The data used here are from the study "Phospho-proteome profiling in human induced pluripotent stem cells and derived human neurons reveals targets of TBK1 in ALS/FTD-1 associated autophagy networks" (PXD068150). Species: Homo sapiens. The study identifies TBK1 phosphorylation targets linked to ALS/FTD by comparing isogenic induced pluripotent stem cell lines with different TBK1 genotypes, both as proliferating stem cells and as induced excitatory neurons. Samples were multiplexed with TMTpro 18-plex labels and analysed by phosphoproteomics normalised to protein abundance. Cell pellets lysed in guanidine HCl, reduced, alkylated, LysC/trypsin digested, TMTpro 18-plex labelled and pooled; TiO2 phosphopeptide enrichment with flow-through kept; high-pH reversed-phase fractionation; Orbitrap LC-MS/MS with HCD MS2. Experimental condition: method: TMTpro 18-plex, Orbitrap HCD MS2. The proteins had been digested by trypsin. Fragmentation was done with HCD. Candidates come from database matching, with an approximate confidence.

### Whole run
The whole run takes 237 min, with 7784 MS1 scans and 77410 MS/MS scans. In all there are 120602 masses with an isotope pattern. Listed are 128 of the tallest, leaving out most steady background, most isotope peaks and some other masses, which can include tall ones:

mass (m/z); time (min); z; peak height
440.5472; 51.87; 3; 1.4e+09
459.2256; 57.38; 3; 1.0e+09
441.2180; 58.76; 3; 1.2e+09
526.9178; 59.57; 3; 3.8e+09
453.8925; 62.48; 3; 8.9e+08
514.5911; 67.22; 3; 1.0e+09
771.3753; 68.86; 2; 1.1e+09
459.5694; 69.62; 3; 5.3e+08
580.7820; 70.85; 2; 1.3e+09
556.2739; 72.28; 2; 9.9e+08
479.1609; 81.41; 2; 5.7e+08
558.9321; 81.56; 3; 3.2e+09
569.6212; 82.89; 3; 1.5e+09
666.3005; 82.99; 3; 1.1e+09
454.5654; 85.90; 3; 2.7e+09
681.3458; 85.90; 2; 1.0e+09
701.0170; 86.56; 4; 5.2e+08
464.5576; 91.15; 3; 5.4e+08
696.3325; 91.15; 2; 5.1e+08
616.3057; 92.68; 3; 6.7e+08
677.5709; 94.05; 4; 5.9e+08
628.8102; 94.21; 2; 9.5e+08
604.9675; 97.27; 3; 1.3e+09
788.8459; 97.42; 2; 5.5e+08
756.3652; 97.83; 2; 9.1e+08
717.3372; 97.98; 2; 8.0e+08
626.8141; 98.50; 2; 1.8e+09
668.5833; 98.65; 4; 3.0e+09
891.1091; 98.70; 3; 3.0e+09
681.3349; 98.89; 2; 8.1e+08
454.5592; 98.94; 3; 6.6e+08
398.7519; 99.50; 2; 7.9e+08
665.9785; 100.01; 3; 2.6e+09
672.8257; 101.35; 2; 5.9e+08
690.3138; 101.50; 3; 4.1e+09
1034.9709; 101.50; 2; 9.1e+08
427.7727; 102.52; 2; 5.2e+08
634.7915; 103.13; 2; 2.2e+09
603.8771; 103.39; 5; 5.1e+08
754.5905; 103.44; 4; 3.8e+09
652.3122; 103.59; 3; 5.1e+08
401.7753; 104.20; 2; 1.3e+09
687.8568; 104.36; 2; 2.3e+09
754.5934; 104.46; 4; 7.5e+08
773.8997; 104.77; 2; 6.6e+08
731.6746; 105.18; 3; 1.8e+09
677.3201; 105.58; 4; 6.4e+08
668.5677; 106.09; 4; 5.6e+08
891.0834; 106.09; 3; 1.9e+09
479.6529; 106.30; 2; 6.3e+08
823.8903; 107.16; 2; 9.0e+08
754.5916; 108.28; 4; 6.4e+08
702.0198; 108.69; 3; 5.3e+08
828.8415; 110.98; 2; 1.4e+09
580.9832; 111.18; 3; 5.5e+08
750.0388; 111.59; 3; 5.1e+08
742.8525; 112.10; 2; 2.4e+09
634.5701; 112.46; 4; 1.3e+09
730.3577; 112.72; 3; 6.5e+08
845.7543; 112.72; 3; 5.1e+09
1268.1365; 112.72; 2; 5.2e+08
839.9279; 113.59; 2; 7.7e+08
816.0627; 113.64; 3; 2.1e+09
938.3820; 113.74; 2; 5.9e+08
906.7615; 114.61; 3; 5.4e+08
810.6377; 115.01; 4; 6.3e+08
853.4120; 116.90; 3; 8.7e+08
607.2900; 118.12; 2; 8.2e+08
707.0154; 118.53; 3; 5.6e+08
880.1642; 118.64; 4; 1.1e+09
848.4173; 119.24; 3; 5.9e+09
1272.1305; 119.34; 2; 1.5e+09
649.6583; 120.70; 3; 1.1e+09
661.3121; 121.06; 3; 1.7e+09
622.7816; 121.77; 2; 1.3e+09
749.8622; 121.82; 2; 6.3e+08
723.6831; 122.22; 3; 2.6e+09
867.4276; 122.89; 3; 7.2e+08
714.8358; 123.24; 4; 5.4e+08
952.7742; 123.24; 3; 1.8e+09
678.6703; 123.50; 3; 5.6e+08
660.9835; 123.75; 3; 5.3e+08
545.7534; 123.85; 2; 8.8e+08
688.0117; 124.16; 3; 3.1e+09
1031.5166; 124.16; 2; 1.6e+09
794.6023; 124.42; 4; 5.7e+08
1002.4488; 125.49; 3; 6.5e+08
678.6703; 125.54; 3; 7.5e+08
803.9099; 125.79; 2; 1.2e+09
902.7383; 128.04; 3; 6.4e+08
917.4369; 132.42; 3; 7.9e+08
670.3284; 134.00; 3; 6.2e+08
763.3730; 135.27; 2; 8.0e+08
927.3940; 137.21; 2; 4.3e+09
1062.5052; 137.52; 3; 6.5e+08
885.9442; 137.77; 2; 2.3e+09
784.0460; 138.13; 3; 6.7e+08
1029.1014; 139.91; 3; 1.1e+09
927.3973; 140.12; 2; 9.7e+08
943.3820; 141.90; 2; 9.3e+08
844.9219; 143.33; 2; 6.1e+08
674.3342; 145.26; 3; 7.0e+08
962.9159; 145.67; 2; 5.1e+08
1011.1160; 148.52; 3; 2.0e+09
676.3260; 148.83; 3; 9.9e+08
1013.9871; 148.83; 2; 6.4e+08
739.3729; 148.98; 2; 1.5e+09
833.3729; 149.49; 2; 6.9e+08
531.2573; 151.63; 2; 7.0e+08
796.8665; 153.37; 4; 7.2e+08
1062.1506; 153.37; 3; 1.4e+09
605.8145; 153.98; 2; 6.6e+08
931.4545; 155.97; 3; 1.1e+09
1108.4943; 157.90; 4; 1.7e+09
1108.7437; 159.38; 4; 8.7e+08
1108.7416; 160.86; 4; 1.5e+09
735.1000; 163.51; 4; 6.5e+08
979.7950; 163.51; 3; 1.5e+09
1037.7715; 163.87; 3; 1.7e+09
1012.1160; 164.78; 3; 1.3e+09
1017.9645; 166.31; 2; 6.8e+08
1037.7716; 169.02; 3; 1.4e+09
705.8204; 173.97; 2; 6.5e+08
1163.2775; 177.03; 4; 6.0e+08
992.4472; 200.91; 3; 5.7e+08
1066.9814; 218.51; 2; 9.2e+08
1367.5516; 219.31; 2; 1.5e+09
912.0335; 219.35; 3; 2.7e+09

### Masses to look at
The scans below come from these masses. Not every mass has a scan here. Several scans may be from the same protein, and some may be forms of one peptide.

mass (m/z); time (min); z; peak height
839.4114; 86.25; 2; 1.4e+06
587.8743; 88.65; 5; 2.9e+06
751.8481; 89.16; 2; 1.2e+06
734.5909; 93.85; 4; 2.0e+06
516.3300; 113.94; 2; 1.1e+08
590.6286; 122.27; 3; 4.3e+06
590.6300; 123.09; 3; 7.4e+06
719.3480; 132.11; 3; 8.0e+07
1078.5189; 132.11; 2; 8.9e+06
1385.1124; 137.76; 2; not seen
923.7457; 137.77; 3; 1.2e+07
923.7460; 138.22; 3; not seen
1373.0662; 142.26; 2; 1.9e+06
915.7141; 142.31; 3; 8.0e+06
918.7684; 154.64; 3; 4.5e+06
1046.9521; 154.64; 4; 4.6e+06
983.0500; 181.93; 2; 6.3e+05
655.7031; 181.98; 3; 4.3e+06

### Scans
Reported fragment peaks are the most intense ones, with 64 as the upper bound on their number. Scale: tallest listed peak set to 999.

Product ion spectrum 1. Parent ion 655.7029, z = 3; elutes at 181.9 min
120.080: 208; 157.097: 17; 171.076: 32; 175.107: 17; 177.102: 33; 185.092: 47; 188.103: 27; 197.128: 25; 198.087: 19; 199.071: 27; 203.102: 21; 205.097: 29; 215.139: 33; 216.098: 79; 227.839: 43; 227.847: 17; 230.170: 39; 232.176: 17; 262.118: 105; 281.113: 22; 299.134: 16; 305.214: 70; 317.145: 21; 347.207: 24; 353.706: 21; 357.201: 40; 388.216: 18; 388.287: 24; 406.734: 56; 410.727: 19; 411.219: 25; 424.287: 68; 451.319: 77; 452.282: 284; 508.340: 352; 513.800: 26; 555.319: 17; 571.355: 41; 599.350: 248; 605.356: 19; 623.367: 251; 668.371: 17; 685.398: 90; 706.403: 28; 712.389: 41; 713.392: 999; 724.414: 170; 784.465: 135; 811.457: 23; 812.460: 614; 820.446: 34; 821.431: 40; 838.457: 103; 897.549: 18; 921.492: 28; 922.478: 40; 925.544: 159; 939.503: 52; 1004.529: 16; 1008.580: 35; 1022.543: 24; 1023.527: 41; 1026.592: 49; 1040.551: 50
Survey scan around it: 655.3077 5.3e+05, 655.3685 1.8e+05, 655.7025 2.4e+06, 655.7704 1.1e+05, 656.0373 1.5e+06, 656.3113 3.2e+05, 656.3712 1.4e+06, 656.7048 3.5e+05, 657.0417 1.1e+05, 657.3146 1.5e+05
Peptide call: [+304.2071]-FFNVLTTNTDGK[+304.2071]
ID confidence: 0.99
Lower-ranked matches: none found
From: Gamma-glutamyl hydrolase (GGH, Q92820)
Identified fragments: 120.080 [imm(F)]; 175.107 [internal TT-CO]; 185.092 [internal TT-H2O]; 188.103 [internal TN-CO]; 197.128 [internal LT-H2O]; 198.087 [internal TN-H2O]; 203.102 [internal TT]; 215.139 [internal LT]; 216.098 [internal TN]; 262.118 [internal FN]; 299.134 [internal TTN-H2O]; 305.214 [whole tag]; 317.145 [internal TTN]; 353.706 [y4-H2O++]; 410.727 [y5-H2O++]; 411.219 [y5-NH3++]; 424.287 [a1]; 451.319 [y1]; 452.282 [b1]; 508.340 [y2]; 571.355 [a2]; 599.350 [b2]; 605.356 [y3-H2O]; 623.367 [y3]; 685.398 [a3]; 706.403 [y4-H2O]; 713.392 [b3]; 724.414 [y4]; 784.465 [a4]; 812.460 [b4]; 820.446 [y5-H2O]; 821.431 [y5-NH3]; 838.457 [y5]; 897.549 [a5]; 921.492 [y6-H2O]; 922.478 [y6-NH3]; 925.544 [b5]; 939.503 [y6]; 1008.580 [b6-H2O]; 1022.543 [y7-H2O]; 1023.527 [y7-NH3]; 1026.592 [b6]; 1040.551 [y7]

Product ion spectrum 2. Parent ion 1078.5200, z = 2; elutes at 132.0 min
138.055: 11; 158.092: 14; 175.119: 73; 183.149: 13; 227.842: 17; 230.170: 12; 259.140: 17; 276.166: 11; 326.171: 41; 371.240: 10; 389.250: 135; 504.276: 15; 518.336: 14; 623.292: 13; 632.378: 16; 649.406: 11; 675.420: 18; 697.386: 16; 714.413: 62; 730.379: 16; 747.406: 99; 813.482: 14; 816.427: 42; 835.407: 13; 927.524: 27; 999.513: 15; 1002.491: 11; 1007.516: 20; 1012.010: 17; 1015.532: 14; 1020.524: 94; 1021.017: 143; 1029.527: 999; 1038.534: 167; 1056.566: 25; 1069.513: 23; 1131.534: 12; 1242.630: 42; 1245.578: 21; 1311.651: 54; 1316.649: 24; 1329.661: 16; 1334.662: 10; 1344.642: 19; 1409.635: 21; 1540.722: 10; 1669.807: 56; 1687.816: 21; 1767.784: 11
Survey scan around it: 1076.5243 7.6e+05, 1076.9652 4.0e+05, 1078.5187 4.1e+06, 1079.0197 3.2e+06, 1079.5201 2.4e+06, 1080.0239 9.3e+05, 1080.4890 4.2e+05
Peptide call: [+304.2071]-GRNDS[+79.9663]GEENVPLDLTR
ID confidence: 0.99
Lower-ranked matches: none found
From: Rapamycin-insensitive companion of mTOR (RICTOR, Q6R327)
Identified fragments: 158.092 [y1-NH3]; 175.119 [y1]; 259.140 [y2-NH3]; 276.166 [y2]; 326.171 [internal PLD]; 371.240 [y3-H2O]; 389.250 [y3]; 504.276 [y4]; 518.336 [b2]; 623.292 [b9-H3PO4++]; 632.378 [b3]; 697.386 [y6-NH3]; 714.413 [y6]; 730.379 [b4-NH3]; 747.406 [b4]; 813.482 [y7]; 816.427 [b5-H3PO4]; 835.407 [b13-H3PO4++]; 927.524 [y8]; 1002.491 [b7-H3PO4]; 1029.527 [p-H3PO4++]; 1056.566 [y9]; 1069.513 [p-H2O++]; 1131.534 [b8-H3PO4]; 1242.630 [y11]; 1245.578 [b9-H3PO4]; 1311.651 [y12-H3PO4]; 1344.642 [b10-H3PO4]; 1409.635 [y12]; 1540.722 [y14-H3PO4]; 1669.807 [b13-H3PO4]; 1767.784 [b13]

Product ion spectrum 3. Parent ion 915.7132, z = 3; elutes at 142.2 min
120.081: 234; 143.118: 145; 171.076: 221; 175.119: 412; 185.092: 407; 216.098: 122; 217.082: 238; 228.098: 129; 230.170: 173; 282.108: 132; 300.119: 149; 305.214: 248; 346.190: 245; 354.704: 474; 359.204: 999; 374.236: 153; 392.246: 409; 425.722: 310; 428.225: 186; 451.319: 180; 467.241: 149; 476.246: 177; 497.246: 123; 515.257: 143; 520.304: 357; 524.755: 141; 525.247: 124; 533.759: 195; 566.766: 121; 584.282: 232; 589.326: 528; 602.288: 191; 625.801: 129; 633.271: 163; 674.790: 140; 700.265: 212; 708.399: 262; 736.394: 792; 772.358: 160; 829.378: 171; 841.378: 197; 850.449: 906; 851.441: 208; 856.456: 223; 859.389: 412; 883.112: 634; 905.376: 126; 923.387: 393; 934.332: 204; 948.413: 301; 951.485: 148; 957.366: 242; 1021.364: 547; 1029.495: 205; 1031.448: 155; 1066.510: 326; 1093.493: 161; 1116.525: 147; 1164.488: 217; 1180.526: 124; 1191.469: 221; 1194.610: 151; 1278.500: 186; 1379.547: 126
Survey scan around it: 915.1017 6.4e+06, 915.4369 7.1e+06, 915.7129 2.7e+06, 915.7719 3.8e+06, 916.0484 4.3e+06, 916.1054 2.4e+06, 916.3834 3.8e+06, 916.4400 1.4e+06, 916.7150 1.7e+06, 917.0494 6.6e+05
Peptide call: [+304.2071]-SQS[+79.9663]FNTDTTTSGISSM[+15.9949]SSS[+79.9663]PSR
ID confidence: 0.98
Lower-ranked matches: none found
From: Rapamycin-insensitive companion of mTOR (RICTOR, Q6R327)
Identified fragments: 120.081 [imm(F)]; 175.119 [y1]; 185.092 [internal PS]; 216.098 [internal NT]; 217.082 [internal TD]; 305.214 [whole tag]; 359.204 [y3]; 392.246 [b1]; 428.225 [y4-H3PO4]; 515.257 [y5-H3PO4]; 520.304 [b2]; 589.326 [b3-H3PO4]; 602.288 [y6-H3PO4]; 700.265 [y6]; 736.394 [b4-H3PO4]; 923.387 [y9-H3PO4]; 934.332 [y8]; 948.413 [b5]; 951.485 [b6-H3PO4]; 957.366 [y9-CH4SO]; 1021.364 [y9]; 1031.448 [b6-H2O]; 1066.510 [b7-H3PO4]; 1093.493 [y11-H3PO4]; 1164.488 [b7]; 1180.526 [y12-H3PO4]; 1191.469 [y11]; 1278.500 [y12]; 1379.547 [y13]

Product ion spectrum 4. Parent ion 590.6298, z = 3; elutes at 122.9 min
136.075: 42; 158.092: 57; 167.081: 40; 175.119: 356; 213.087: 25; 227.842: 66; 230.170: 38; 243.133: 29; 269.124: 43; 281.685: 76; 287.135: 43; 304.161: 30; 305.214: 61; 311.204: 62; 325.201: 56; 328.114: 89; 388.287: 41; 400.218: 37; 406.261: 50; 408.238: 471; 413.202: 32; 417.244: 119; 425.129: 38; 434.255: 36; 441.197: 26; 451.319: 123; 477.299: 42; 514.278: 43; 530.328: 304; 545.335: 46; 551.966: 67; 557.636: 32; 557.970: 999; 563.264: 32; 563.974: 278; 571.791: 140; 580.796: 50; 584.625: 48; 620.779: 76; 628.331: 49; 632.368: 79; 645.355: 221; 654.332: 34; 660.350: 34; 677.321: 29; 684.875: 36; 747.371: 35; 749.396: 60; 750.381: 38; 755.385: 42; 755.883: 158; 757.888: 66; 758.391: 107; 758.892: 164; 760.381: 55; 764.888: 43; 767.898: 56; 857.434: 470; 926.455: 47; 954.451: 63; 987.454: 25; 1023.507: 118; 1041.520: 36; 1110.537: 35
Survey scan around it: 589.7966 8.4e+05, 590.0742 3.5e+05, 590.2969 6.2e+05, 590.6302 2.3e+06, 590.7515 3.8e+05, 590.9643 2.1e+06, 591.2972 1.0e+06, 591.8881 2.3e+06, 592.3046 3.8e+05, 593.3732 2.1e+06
Peptide call: [+304.2071]-TRSPS[+79.9663]PDDILER
ID confidence: 0.99
Lower-ranked matches: none found
From: Serine/threonine-protein kinase PRP4 homolog (PRP4K, Q13523)
Identified fragments: 158.092 [y1-NH3]; 175.119 [y1]; 213.087 [internal PD]; 243.133 [internal LE]; 281.685 [b2++]; 287.135 [y2-NH3]; 304.161 [y2]; 305.214 [whole tag]; 325.201 [b3++]; 328.114 [internal PDD]; 400.218 [y3-NH3]; 406.261 [b1]; 408.238 [b5-H3PO4++]; 417.244 [y3]; 441.197 [internal PDDI]; 514.278 [b7-H3PO4++]; 530.328 [y4]; 545.335 [b2-NH3]; 557.970 [p-H3PO4+++]; 563.264 [b7++]; 571.791 [b8-H3PO4++]; 584.625 [p-H2O+++]; 620.779 [b8++]; 628.331 [y5-NH3]; 632.368 [b3-NH3]; 645.355 [y5]; 677.321 [b9++]; 684.875 [b10-H3PO4++]; 749.396 [b11-H3PO4++]; 760.381 [y6]; 857.434 [y7]; 926.455 [y8-H3PO4]; 1023.507 [y9-H3PO4]; 1110.537 [y10-H3PO4]

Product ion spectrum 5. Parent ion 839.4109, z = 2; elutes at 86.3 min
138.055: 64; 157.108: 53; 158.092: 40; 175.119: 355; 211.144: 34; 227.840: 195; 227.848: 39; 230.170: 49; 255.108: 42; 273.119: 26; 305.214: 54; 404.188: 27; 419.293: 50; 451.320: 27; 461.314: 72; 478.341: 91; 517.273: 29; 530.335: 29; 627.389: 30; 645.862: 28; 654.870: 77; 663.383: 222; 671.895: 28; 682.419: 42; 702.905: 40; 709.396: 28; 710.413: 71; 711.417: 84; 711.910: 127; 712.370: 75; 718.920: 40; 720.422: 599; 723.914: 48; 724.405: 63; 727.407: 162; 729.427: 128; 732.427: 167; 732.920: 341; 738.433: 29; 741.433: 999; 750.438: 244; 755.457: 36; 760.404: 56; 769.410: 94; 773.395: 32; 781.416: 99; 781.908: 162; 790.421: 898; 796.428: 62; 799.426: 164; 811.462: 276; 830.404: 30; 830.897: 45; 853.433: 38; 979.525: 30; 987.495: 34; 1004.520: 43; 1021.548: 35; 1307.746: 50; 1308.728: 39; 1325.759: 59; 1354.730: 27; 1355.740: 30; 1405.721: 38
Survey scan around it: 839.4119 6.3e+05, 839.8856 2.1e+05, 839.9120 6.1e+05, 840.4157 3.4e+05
Peptide call: [+304.2071]-RS[+79.9663]RS[+79.9663]PLLNDR
ID confidence: 0.99
Lower-ranked matches: none found
From: Serine/threonine-protein kinase PRP4 homolog (PRP4K, Q13523)
Identified fragments: 157.108 [y1-H2O]; 158.092 [y1-NH3]; 175.119 [y1]; 273.119 [y2-NH3]; 305.214 [whole tag]; 404.188 [y3]; 461.314 [b1]; 517.273 [y4]; 530.335 [b2-H3PO4]; 709.396 [y6-H2O]; 727.407 [y6]; 790.421 [p-H3PO4++]; 796.428 [y7-H3PO4]; 830.404 [p-H2O++]; 830.897 [p-NH3++]; 853.433 [b4-H3PO4]; 1405.721 [b9-H3PO4]

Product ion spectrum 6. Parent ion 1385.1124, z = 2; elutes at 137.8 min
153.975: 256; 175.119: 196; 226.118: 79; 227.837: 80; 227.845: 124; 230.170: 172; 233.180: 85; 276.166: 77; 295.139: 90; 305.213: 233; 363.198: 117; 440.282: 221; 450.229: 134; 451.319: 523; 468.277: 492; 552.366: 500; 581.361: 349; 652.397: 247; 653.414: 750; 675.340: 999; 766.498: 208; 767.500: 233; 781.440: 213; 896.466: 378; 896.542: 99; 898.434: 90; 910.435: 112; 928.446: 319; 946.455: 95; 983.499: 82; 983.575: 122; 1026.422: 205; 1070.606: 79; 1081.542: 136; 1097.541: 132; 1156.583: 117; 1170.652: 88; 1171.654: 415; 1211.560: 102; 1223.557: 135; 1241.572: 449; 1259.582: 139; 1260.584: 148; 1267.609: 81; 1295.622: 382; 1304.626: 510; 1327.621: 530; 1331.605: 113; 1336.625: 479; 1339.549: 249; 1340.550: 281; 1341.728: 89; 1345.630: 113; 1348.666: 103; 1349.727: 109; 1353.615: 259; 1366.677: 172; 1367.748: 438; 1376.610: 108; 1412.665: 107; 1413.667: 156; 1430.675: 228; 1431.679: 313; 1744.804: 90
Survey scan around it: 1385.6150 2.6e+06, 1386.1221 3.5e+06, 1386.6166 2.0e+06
Peptide call: [+304.2071]-YLAEDSNM[+15.9949]SVPSEPSS[+79.9663]PQSSTR
ID confidence: 0.90
Lower-ranked matches: [+304.2071]-YLAEDSNM[+15.9949]SVPSEPS[+79.9663]SPQSSTR (0.05)
These differ only in where the modification sits.
From: Serine/threonine-protein kinase PRP4 homolog (PRP4K, Q13523)
Identified fragments for the leading candidate: 175.119 [y1]; 276.166 [y2]; 305.213 [whole tag]; 363.198 [y3]; 440.282 [a1]; 450.229 [y4]; 468.277 [b1]; 581.361 [b2]; 652.397 [b3]; 675.340 [y6]; 781.440 [b4]; 896.466 [b5]; 928.446 [y9-H3PO4]; 983.499 [b6]; 1026.422 [y9]; 1097.541 [b7]; 1241.572 [y12-H3PO4]; 1267.609 [b9-CH4SO]; 1331.605 [b9]; 1339.549 [y12]; 1340.550 [y12 iso1]; 1366.677 [b10-CH4SO]; 1376.610 [p-NH3++]; 1412.665 [b10-H2O]; 1413.667 [b10-H2O iso1]; 1430.675 [b10]; 1431.679 [b10 iso1]

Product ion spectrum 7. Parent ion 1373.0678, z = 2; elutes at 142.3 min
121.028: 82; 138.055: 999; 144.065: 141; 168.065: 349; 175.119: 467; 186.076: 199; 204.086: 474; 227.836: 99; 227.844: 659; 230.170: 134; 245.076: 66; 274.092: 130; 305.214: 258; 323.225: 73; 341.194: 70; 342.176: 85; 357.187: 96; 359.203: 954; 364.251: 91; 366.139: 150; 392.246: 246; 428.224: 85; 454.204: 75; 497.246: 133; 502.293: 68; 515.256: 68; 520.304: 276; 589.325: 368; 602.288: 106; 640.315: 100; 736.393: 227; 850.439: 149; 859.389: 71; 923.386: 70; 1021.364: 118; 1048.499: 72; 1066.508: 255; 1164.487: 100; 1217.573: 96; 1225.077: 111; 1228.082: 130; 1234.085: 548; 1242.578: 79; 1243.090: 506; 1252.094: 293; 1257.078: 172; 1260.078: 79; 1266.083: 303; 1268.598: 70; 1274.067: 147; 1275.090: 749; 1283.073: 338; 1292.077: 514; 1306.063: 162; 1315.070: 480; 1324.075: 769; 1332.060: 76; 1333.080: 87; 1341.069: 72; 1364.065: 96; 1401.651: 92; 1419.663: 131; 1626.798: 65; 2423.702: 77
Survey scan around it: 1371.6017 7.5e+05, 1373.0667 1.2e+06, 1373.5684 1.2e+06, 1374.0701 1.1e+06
The same neutral mass as scan 3, in a different charge state and at about the same time. Shared peaks include scan 3's b1, b2, b7, y1, y3 and y9.
Peptide call: [+304.2071]-SQS[+79.9663]FNTDTTTSGISSM[+15.9949]SSS[+79.9663]PSR
ID confidence: 0.95
Lower-ranked matches: none found
From: Rapamycin-insensitive companion of mTOR (RICTOR, Q6R327)
Identified fragments: 175.119 [y1]; 305.214 [whole tag]; 341.194 [y3-H2O]; 342.176 [y3-NH3]; 359.203 [y3]; 364.251 [a1]; 392.246 [b1]; 428.224 [y4-H3PO4]; 502.293 [b2-H2O]; 515.256 [y5-H3PO4]; 520.304 [b2]; 589.325 [b3-H3PO4]; 602.288 [y6-H3PO4]; 736.393 [b4-H3PO4]; 850.439 [b5-H3PO4]; 923.386 [y9-H3PO4]; 1021.364 [y9]; 1066.508 [b7-H3PO4]; 1164.487 [b7]; 1268.598 [b9-H3PO4]; 1324.075 [p-H3PO4++]; 1341.069 [p-CH4SO++]; 1364.065 [p-H2O++]; 1626.798 [b13-H3PO4]

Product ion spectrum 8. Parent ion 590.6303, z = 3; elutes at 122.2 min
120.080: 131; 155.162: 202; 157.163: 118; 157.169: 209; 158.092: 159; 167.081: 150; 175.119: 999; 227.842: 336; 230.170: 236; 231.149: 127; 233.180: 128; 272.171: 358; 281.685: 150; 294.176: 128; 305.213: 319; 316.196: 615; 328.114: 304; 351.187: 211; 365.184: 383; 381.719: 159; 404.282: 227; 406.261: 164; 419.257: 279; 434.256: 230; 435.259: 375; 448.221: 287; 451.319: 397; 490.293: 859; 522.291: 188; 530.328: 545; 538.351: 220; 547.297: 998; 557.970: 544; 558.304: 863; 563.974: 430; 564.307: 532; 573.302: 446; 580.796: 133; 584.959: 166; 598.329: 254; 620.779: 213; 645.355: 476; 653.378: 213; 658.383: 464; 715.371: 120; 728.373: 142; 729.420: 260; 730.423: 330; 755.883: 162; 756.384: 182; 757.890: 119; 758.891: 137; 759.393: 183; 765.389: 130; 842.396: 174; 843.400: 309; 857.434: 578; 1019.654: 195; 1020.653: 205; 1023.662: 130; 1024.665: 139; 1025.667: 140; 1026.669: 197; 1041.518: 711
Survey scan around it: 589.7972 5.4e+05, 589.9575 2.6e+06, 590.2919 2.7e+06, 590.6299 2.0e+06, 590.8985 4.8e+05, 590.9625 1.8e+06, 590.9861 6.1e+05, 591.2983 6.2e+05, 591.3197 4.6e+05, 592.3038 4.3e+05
Same precursor as scan 4. A modification may sit on another residue here, which would move the fragments between the two sites. Recurring here: scan 4's b1, b2++, b8++, y1, y4, y5 and y7.
Peptide call: [+304.2071]-TRS[+79.9663]PSPDDILER
ID confidence: 0.99
Lower-ranked matches: none found
From: Serine/threonine-protein kinase PRP4 homolog (PRP4K, Q13523)
Identified fragments: 158.092 [y1-NH3]; 175.119 [y1]; 281.685 [b2++]; 305.213 [whole tag]; 316.196 [b3-H3PO4++]; 328.114 [internal PDD]; 365.184 [b3++]; 406.261 [b1]; 448.221 [b5-H2O++]; 530.328 [y4]; 557.970 [p-H3PO4+++]; 558.304 [p-H3PO4+++ iso1]; 584.959 [p-NH3+++]; 620.779 [b8++]; 645.355 [y5]; 857.434 [y7]; 1041.518 [y9]

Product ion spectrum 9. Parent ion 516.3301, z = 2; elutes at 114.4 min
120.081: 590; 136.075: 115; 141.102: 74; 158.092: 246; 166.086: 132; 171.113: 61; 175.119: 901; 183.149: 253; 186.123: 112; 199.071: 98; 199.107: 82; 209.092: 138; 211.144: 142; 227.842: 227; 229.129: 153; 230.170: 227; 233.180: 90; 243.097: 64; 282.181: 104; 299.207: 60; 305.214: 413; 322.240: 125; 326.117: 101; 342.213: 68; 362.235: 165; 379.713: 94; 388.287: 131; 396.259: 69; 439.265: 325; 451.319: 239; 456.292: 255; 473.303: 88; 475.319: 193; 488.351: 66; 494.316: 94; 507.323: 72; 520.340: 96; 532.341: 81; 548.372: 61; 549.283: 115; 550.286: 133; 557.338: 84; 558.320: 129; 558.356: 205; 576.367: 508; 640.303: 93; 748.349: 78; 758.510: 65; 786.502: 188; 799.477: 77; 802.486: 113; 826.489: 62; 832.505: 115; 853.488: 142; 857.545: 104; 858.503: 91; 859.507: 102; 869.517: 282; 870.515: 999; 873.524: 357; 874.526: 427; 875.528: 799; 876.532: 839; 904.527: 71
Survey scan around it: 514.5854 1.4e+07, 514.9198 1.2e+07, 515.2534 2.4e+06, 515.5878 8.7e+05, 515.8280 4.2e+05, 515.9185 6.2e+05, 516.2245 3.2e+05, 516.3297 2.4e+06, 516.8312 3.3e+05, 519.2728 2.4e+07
Peptide call: [+304.2071]-GLTPLAR
ID confidence: 0.98
Lower-ranked matches: none found
From: Acetyl-CoA acetyltransferase, cytosolic (ACAT2, Q9BWD1)
Identified fragments: 158.092 [y1-NH3]; 175.119 [y1]; 229.129 [y2-NH3]; 282.181 [internal PLA]; 305.214 [whole tag]; 342.213 [y3-NH3]; 362.235 [b1]; 439.265 [y4-NH3]; 456.292 [y4]; 475.319 [b2]; 507.323 [p-H2O++]; 548.372 [a3]; 557.338 [y5]; 558.356 [b3-H2O]; 576.367 [b3]; 758.510 [a5]; 786.502 [b5]; 857.545 [b6]

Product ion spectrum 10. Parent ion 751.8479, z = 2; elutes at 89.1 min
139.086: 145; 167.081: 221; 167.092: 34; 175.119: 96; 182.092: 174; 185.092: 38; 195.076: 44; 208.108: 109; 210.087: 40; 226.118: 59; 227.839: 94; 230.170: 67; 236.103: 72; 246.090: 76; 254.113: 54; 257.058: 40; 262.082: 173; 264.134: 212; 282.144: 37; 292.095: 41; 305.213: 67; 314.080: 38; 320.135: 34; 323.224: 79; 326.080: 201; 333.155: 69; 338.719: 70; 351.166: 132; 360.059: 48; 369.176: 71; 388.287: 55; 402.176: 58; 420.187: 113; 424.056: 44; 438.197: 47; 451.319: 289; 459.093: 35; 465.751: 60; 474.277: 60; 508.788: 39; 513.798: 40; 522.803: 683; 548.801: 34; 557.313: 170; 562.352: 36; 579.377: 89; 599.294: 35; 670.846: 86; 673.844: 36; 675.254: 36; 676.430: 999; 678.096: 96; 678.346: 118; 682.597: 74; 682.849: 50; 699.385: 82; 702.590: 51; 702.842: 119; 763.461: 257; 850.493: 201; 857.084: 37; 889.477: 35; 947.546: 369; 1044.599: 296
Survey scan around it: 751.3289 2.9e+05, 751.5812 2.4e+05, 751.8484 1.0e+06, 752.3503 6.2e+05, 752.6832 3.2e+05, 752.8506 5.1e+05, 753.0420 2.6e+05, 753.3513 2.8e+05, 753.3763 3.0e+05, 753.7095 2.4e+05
Peptide call: unidentified

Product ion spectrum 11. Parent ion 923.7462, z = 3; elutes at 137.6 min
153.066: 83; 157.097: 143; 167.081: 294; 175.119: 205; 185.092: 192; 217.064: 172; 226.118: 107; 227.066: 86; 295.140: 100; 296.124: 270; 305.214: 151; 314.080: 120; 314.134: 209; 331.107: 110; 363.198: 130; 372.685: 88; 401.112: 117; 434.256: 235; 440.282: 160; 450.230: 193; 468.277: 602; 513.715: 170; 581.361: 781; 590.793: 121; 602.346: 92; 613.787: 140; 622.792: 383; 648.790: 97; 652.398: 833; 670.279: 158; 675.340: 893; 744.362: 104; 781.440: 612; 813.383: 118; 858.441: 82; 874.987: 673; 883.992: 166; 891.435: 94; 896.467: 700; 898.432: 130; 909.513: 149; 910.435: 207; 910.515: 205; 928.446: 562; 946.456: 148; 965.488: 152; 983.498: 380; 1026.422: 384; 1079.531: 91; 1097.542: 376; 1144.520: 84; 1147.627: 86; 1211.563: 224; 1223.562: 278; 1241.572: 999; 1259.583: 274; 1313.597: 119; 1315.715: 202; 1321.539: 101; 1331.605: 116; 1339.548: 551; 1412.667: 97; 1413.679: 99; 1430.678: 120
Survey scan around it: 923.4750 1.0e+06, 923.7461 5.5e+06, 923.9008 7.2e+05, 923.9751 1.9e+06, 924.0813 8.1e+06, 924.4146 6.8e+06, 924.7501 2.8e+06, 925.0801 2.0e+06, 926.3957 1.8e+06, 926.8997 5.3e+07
Same neutral mass as scan 6, at another charge and at about the same time. Shared peaks include that scan's b9, b10, y1, y3, y4, y6, y9 and y12.
Peptide call: [+304.2071]-YLAEDSNM[+15.9949]SVPSEPSS[+79.9663]PQSSTR
ID confidence: 0.98
Lower-ranked matches: none found
From: Serine/threonine-protein kinase PRP4 homolog (PRP4K, Q13523)
Identified fragments: 157.097 [internal PS-CO]; 167.081 [internal PS-H2O]; 175.119 [y1]; 185.092 [internal PS]; 226.118 [internal PQ]; 296.124 [internal PSE-H2O]; 305.214 [whole tag]; 314.134 [internal PSE]; 363.198 [y3]; 372.685 [y7-H3PO4++]; 440.282 [a1]; 450.230 [y4]; 468.277 [b1]; 513.715 [y9++]; 581.361 [b2]; 652.398 [b3]; 670.279 [y12++]; 675.340 [y6]; 744.362 [y7-H3PO4]; 781.440 [b4]; 896.467 [b5]; 928.446 [y9-H3PO4]; 965.488 [b6-H2O]; 983.498 [b6]; 1026.422 [y9]; 1079.531 [b7-H2O]; 1097.542 [b7]; 1144.520 [y11-H3PO4]; 1241.572 [y12-H3PO4]; 1313.597 [b9-H2O]; 1321.539 [y12-H2O]; 1331.605 [b9]; 1339.548 [y12]; 1412.667 [b10-H2O]; 1413.679 [b10-H2O iso1]; 1430.678 [b10]

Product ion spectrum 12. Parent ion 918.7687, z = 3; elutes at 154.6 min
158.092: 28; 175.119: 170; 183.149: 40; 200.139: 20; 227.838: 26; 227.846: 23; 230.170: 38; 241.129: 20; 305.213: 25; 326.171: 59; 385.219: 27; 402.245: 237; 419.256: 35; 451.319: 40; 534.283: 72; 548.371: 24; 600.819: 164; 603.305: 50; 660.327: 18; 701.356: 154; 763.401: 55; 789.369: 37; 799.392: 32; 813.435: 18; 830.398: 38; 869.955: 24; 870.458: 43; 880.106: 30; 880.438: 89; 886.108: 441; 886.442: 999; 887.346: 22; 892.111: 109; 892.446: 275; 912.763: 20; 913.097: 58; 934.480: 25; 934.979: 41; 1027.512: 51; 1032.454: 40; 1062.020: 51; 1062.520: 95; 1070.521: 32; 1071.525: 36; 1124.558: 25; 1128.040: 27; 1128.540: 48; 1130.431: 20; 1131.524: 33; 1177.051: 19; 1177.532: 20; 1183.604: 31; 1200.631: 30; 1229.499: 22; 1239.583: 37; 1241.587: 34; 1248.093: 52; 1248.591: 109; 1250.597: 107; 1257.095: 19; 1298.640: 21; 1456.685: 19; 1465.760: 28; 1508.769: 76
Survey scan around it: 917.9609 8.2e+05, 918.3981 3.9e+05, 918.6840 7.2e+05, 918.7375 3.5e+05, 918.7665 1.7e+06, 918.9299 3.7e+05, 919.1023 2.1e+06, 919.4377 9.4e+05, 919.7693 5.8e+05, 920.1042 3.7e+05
Peptide call: [+304.2071]-NDS[+79.9663]GEENVPLDLTREPSDNLR
ID confidence: 0.99
Lower-ranked matches: none found
From: Rapamycin-insensitive companion of mTOR (RICTOR, Q6R327)
Identified fragments: 158.092 [y1-NH3]; 175.119 [y1]; 305.213 [whole tag]; 326.171 [internal PLD]; 385.219 [y3-NH3]; 402.245 [y3]; 419.256 [b1]; 534.283 [b2]; 600.819 [y10++]; 603.305 [b3-H3PO4]; 660.327 [b4-H3PO4]; 701.356 [y6]; 763.401 [y13++]; 789.369 [b5-H3PO4]; 830.398 [y7]; 869.955 [y15++]; 870.458 [y15++ iso1]; 886.108 [p-H3PO4+++]; 886.442 [p-H3PO4+++ iso1]; 887.346 [b5]; 912.763 [p-H2O+++]; 913.097 [p-NH3+++]; 934.480 [y16++]; 934.979 [y16++ iso1]; 1027.512 [y18++]; 1032.454 [b7-H3PO4]; 1062.020 [y19-H3PO4++]; 1062.520 [y19-H3PO4++ iso1]; 1070.521 [y9-NH3]; 1071.525 [y9-NH3 iso1]; 1128.040 [b18-H3PO4++]; 1128.540 [b18-H3PO4++ iso1]; 1130.431 [b7]; 1131.524 [b8-H3PO4]; 1183.604 [y10-NH3]; 1200.631 [y10]; 1229.499 [b8]; 1298.640 [y11-NH3]; 1456.685 [b11-H3PO4]; 1508.769 [y13-NH3]

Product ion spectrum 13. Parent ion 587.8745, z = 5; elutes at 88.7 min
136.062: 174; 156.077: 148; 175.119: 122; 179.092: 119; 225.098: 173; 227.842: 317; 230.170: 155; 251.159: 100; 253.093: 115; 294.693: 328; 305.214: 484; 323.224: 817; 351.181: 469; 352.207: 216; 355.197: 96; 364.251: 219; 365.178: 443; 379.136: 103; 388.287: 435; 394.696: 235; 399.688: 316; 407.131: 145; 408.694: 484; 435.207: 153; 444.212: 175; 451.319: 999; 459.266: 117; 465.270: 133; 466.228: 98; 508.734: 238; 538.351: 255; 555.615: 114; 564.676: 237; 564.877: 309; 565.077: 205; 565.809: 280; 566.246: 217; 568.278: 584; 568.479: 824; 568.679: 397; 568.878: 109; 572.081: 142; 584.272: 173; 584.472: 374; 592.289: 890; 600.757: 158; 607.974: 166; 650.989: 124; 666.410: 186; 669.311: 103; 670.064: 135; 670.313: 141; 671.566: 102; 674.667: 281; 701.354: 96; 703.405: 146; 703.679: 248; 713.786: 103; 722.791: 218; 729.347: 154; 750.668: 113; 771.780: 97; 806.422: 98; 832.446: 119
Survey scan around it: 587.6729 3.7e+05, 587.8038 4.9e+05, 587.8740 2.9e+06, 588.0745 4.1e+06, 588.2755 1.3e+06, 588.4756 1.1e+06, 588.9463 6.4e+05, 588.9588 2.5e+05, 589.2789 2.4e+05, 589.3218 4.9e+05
Peptide call: unknown

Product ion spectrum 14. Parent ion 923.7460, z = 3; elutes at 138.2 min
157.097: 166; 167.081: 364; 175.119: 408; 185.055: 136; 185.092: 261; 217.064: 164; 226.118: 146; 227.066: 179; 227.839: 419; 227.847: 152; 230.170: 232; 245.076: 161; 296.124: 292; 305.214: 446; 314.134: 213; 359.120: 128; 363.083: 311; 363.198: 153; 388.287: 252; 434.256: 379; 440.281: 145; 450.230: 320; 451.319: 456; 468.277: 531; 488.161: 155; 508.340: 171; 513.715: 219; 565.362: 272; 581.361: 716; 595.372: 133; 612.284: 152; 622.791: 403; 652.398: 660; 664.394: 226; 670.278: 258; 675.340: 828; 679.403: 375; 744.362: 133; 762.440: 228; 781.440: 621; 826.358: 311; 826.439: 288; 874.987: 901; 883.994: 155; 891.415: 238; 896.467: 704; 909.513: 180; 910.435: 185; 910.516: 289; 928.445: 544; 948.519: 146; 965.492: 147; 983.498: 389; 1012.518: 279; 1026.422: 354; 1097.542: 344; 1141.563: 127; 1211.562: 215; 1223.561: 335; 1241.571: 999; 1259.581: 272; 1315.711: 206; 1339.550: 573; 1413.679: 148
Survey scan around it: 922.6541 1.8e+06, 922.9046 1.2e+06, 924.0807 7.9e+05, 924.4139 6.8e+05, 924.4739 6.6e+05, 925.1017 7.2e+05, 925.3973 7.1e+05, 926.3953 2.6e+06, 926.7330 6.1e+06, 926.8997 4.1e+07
Same precursor as scan 11. Recurring here: scan 11's y1, y3, y4, y6, y9, y9++, y12 and y12++.
Peptide call: [+304.2071]-YLAEDSNM[+15.9949]SVPSEPSS[+79.9663]PQSSTR
ID confidence: 0.95
Lower-ranked matches: none found
From: Serine/threonine-protein kinase PRP4 homolog (PRP4K, Q13523)
Identified fragments: 157.097 [internal PS-CO]; 167.081 [internal PS-H2O]; 175.119 [y1]; 185.092 [internal PS]; 226.118 [internal PQ]; 227.066 [internal ED-H2O]; 245.076 [internal ED]; 296.124 [internal PSE-H2O]; 305.214 [whole tag]; 314.134 [internal PSE]; 363.198 [y3]; 440.281 [a1]; 450.230 [y4]; 468.277 [b1]; 513.715 [y9++]; 581.361 [b2]; 652.398 [b3]; 670.278 [y12++]; 675.340 [y6]; 744.362 [y7-H3PO4]; 781.440 [b4]; 896.467 [b5]; 928.445 [y9-H3PO4]; 965.492 [b6-H2O]; 983.498 [b6]; 1026.422 [y9]; 1097.542 [b7]; 1241.571 [y12-H3PO4]; 1339.550 [y12]

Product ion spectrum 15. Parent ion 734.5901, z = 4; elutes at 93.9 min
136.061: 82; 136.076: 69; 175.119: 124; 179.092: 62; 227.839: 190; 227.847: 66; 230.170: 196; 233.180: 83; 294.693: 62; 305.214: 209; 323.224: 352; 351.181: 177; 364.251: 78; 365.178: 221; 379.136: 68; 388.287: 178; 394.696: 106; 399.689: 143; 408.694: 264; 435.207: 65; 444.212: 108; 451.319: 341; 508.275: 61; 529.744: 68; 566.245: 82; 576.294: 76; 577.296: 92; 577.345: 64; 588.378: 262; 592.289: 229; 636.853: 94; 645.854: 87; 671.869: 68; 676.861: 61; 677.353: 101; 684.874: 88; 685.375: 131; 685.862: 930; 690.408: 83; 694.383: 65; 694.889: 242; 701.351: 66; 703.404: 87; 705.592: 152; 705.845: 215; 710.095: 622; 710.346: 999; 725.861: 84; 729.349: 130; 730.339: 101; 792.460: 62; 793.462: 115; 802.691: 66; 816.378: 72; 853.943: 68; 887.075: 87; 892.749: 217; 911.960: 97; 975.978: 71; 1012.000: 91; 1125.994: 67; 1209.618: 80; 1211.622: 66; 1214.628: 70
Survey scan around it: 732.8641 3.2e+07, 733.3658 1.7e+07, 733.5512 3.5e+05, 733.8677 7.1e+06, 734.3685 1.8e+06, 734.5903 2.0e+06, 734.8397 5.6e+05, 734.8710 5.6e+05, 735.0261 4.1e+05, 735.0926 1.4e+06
Peptide call: [+304.2071]-M[+15.9949]EGLPYPTMSETMAVC[+57.0215]SHLGSC[+57.0215]R picked at isotope +1
ID confidence: 0.45
Lower-ranked matches: none found
From: Origin recognition complex subunit 1 (ORC1, Q13415), if the peptide is right
Identified fragments: 136.076 [imm(Y)]; 175.119 [y1]; 305.214 [whole tag]; 365.178 [y6++]; 399.689 [y7-H2O++]; 408.694 [y7++]; 592.289 [y5]; 729.349 [y6]; 816.378 [y7]; 1209.618 [b8]

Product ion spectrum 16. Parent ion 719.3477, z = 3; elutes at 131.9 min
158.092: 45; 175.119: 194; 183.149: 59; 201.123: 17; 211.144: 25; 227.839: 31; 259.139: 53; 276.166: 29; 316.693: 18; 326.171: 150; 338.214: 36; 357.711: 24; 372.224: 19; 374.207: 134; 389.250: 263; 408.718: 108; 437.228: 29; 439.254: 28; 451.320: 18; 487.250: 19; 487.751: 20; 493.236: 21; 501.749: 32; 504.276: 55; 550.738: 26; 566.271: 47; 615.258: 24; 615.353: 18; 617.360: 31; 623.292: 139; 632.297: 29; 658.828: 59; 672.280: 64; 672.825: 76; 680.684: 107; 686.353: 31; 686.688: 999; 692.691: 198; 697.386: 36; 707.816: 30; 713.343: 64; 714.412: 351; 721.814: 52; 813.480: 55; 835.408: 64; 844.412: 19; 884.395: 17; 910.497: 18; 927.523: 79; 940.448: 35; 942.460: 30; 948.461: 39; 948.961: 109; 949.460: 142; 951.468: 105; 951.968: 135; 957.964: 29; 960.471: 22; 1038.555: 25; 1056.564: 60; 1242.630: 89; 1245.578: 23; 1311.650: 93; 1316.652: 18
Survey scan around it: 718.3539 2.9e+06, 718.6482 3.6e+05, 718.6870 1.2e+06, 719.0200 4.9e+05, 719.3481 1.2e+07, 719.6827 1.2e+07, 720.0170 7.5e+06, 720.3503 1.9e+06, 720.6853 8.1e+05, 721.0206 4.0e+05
Same neutral mass as scan 2, in a different charge state and at about the same time. Shared peaks include scan 2's y2, y3, y4, y6, y7, y8, y9 and y11.
Peptide call: [+304.2071]-GRNDS[+79.9663]GEENVPLDLTR
ID confidence: 0.99
Lower-ranked matches: none found
From: Rapamycin-insensitive companion of mTOR (RICTOR, Q6R327)
Identified fragments: 158.092 [y1-NH3]; 175.119 [y1]; 183.149 [internal PL-CO]; 211.144 [internal PL]; 259.139 [y2-NH3]; 276.166 [y2]; 316.693 [b3++]; 326.171 [internal PLD]; 357.711 [y6++]; 372.224 [y3-NH3]; 374.207 [b4++]; 389.250 [y3]; 408.718 [b5-H3PO4++]; 437.228 [b6-H3PO4++]; 439.254 [internal PLDL]; 487.250 [y4-NH3]; 501.749 [b7-H3PO4++]; 504.276 [y4]; 550.738 [b7++]; 566.271 [b8-H3PO4++]; 615.258 [b8++]; 615.353 [b3-NH3]; 617.360 [y5]; 623.292 [b9-H3PO4++]; 672.280 [b9++]; 672.825 [b10-H3PO4++]; 686.688 [p-H3PO4+++]; 697.386 [y6-NH3]; 713.343 [p-H2O+++]; 714.412 [y6]; 721.814 [b10++]; 813.480 [y7]; 835.408 [b13-H3PO4++]; 884.395 [b13++]; 910.497 [y8-NH3]; 927.523 [y8]; 1038.555 [y9-H2O]; 1056.564 [y9]; 1242.630 [y11]; 1245.578 [b9-H3PO4]; 1311.650 [y12-H3PO4]

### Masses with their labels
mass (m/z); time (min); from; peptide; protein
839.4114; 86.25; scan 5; [+304.2071]-RS[+79.9663]RS[+79.9663]PLLNDR; PRP4K
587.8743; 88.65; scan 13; unknown; -
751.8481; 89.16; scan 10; unknown; -
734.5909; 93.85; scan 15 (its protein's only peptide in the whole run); [+304.2071]-M[+15.9949]EGLPYPTMSETMAVC[+57.0215]SHLGSC[+57.0215]R picked at isotope +1 (only a guess); ORC1, if the peptide is right (rests on one peptide)
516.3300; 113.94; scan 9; [+304.2071]-GLTPLAR; ACAT2
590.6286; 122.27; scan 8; [+304.2071]-TRS[+79.9663]PSPDDILER; PRP4K
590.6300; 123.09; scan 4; [+304.2071]-TRSPS[+79.9663]PDDILER; PRP4K
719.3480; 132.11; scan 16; [+304.2071]-GRNDS[+79.9663]GEENVPLDLTR; RICTOR
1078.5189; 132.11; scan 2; [+304.2071]-GRNDS[+79.9663]GEENVPLDLTR; RICTOR
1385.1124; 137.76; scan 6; [+304.2071]-YLAEDSNM[+15.9949]SVPSEPSS[+79.9663]PQSSTR (site uncertain); PRP4K
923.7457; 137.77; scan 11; [+304.2071]-YLAEDSNM[+15.9949]SVPSEPSS[+79.9663]PQSSTR; PRP4K
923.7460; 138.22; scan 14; [+304.2071]-YLAEDSNM[+15.9949]SVPSEPSS[+79.9663]PQSSTR; PRP4K
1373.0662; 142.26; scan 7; [+304.2071]-SQS[+79.9663]FNTDTTTSGISSM[+15.9949]SSS[+79.9663]PSR; RICTOR
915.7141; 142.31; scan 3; [+304.2071]-SQS[+79.9663]FNTDTTTSGISSM[+15.9949]SSS[+79.9663]PSR; RICTOR
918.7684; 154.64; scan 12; [+304.2071]-NDS[+79.9663]GEENVPLDLTREPSDNLR; RICTOR
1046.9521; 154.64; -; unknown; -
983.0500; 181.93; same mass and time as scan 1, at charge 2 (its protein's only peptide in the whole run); [+304.2071]-FFNVLTTNTDGK[+304.2071]; GGH (rests on one peptide)
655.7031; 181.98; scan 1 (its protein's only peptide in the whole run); [+304.2071]-FFNVLTTNTDGK[+304.2071]; GGH (rests on one peptide)

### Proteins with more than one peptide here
- Scans 2, 3, 7, 12 and 16: 3 peptides of Rapamycin-insensitive companion of mTOR (RICTOR, Q6R327). These scans cover residues 17-39 and 1217-1238 of its 1708 residues.
- Scans 4, 5, 6, 8, 11 and 14: 3 peptides of Serine/threonine-protein kinase PRP4 homolog (PRP4K, Q13523). These scans cover residues 365-374 and 554-587 of its 1007 residues.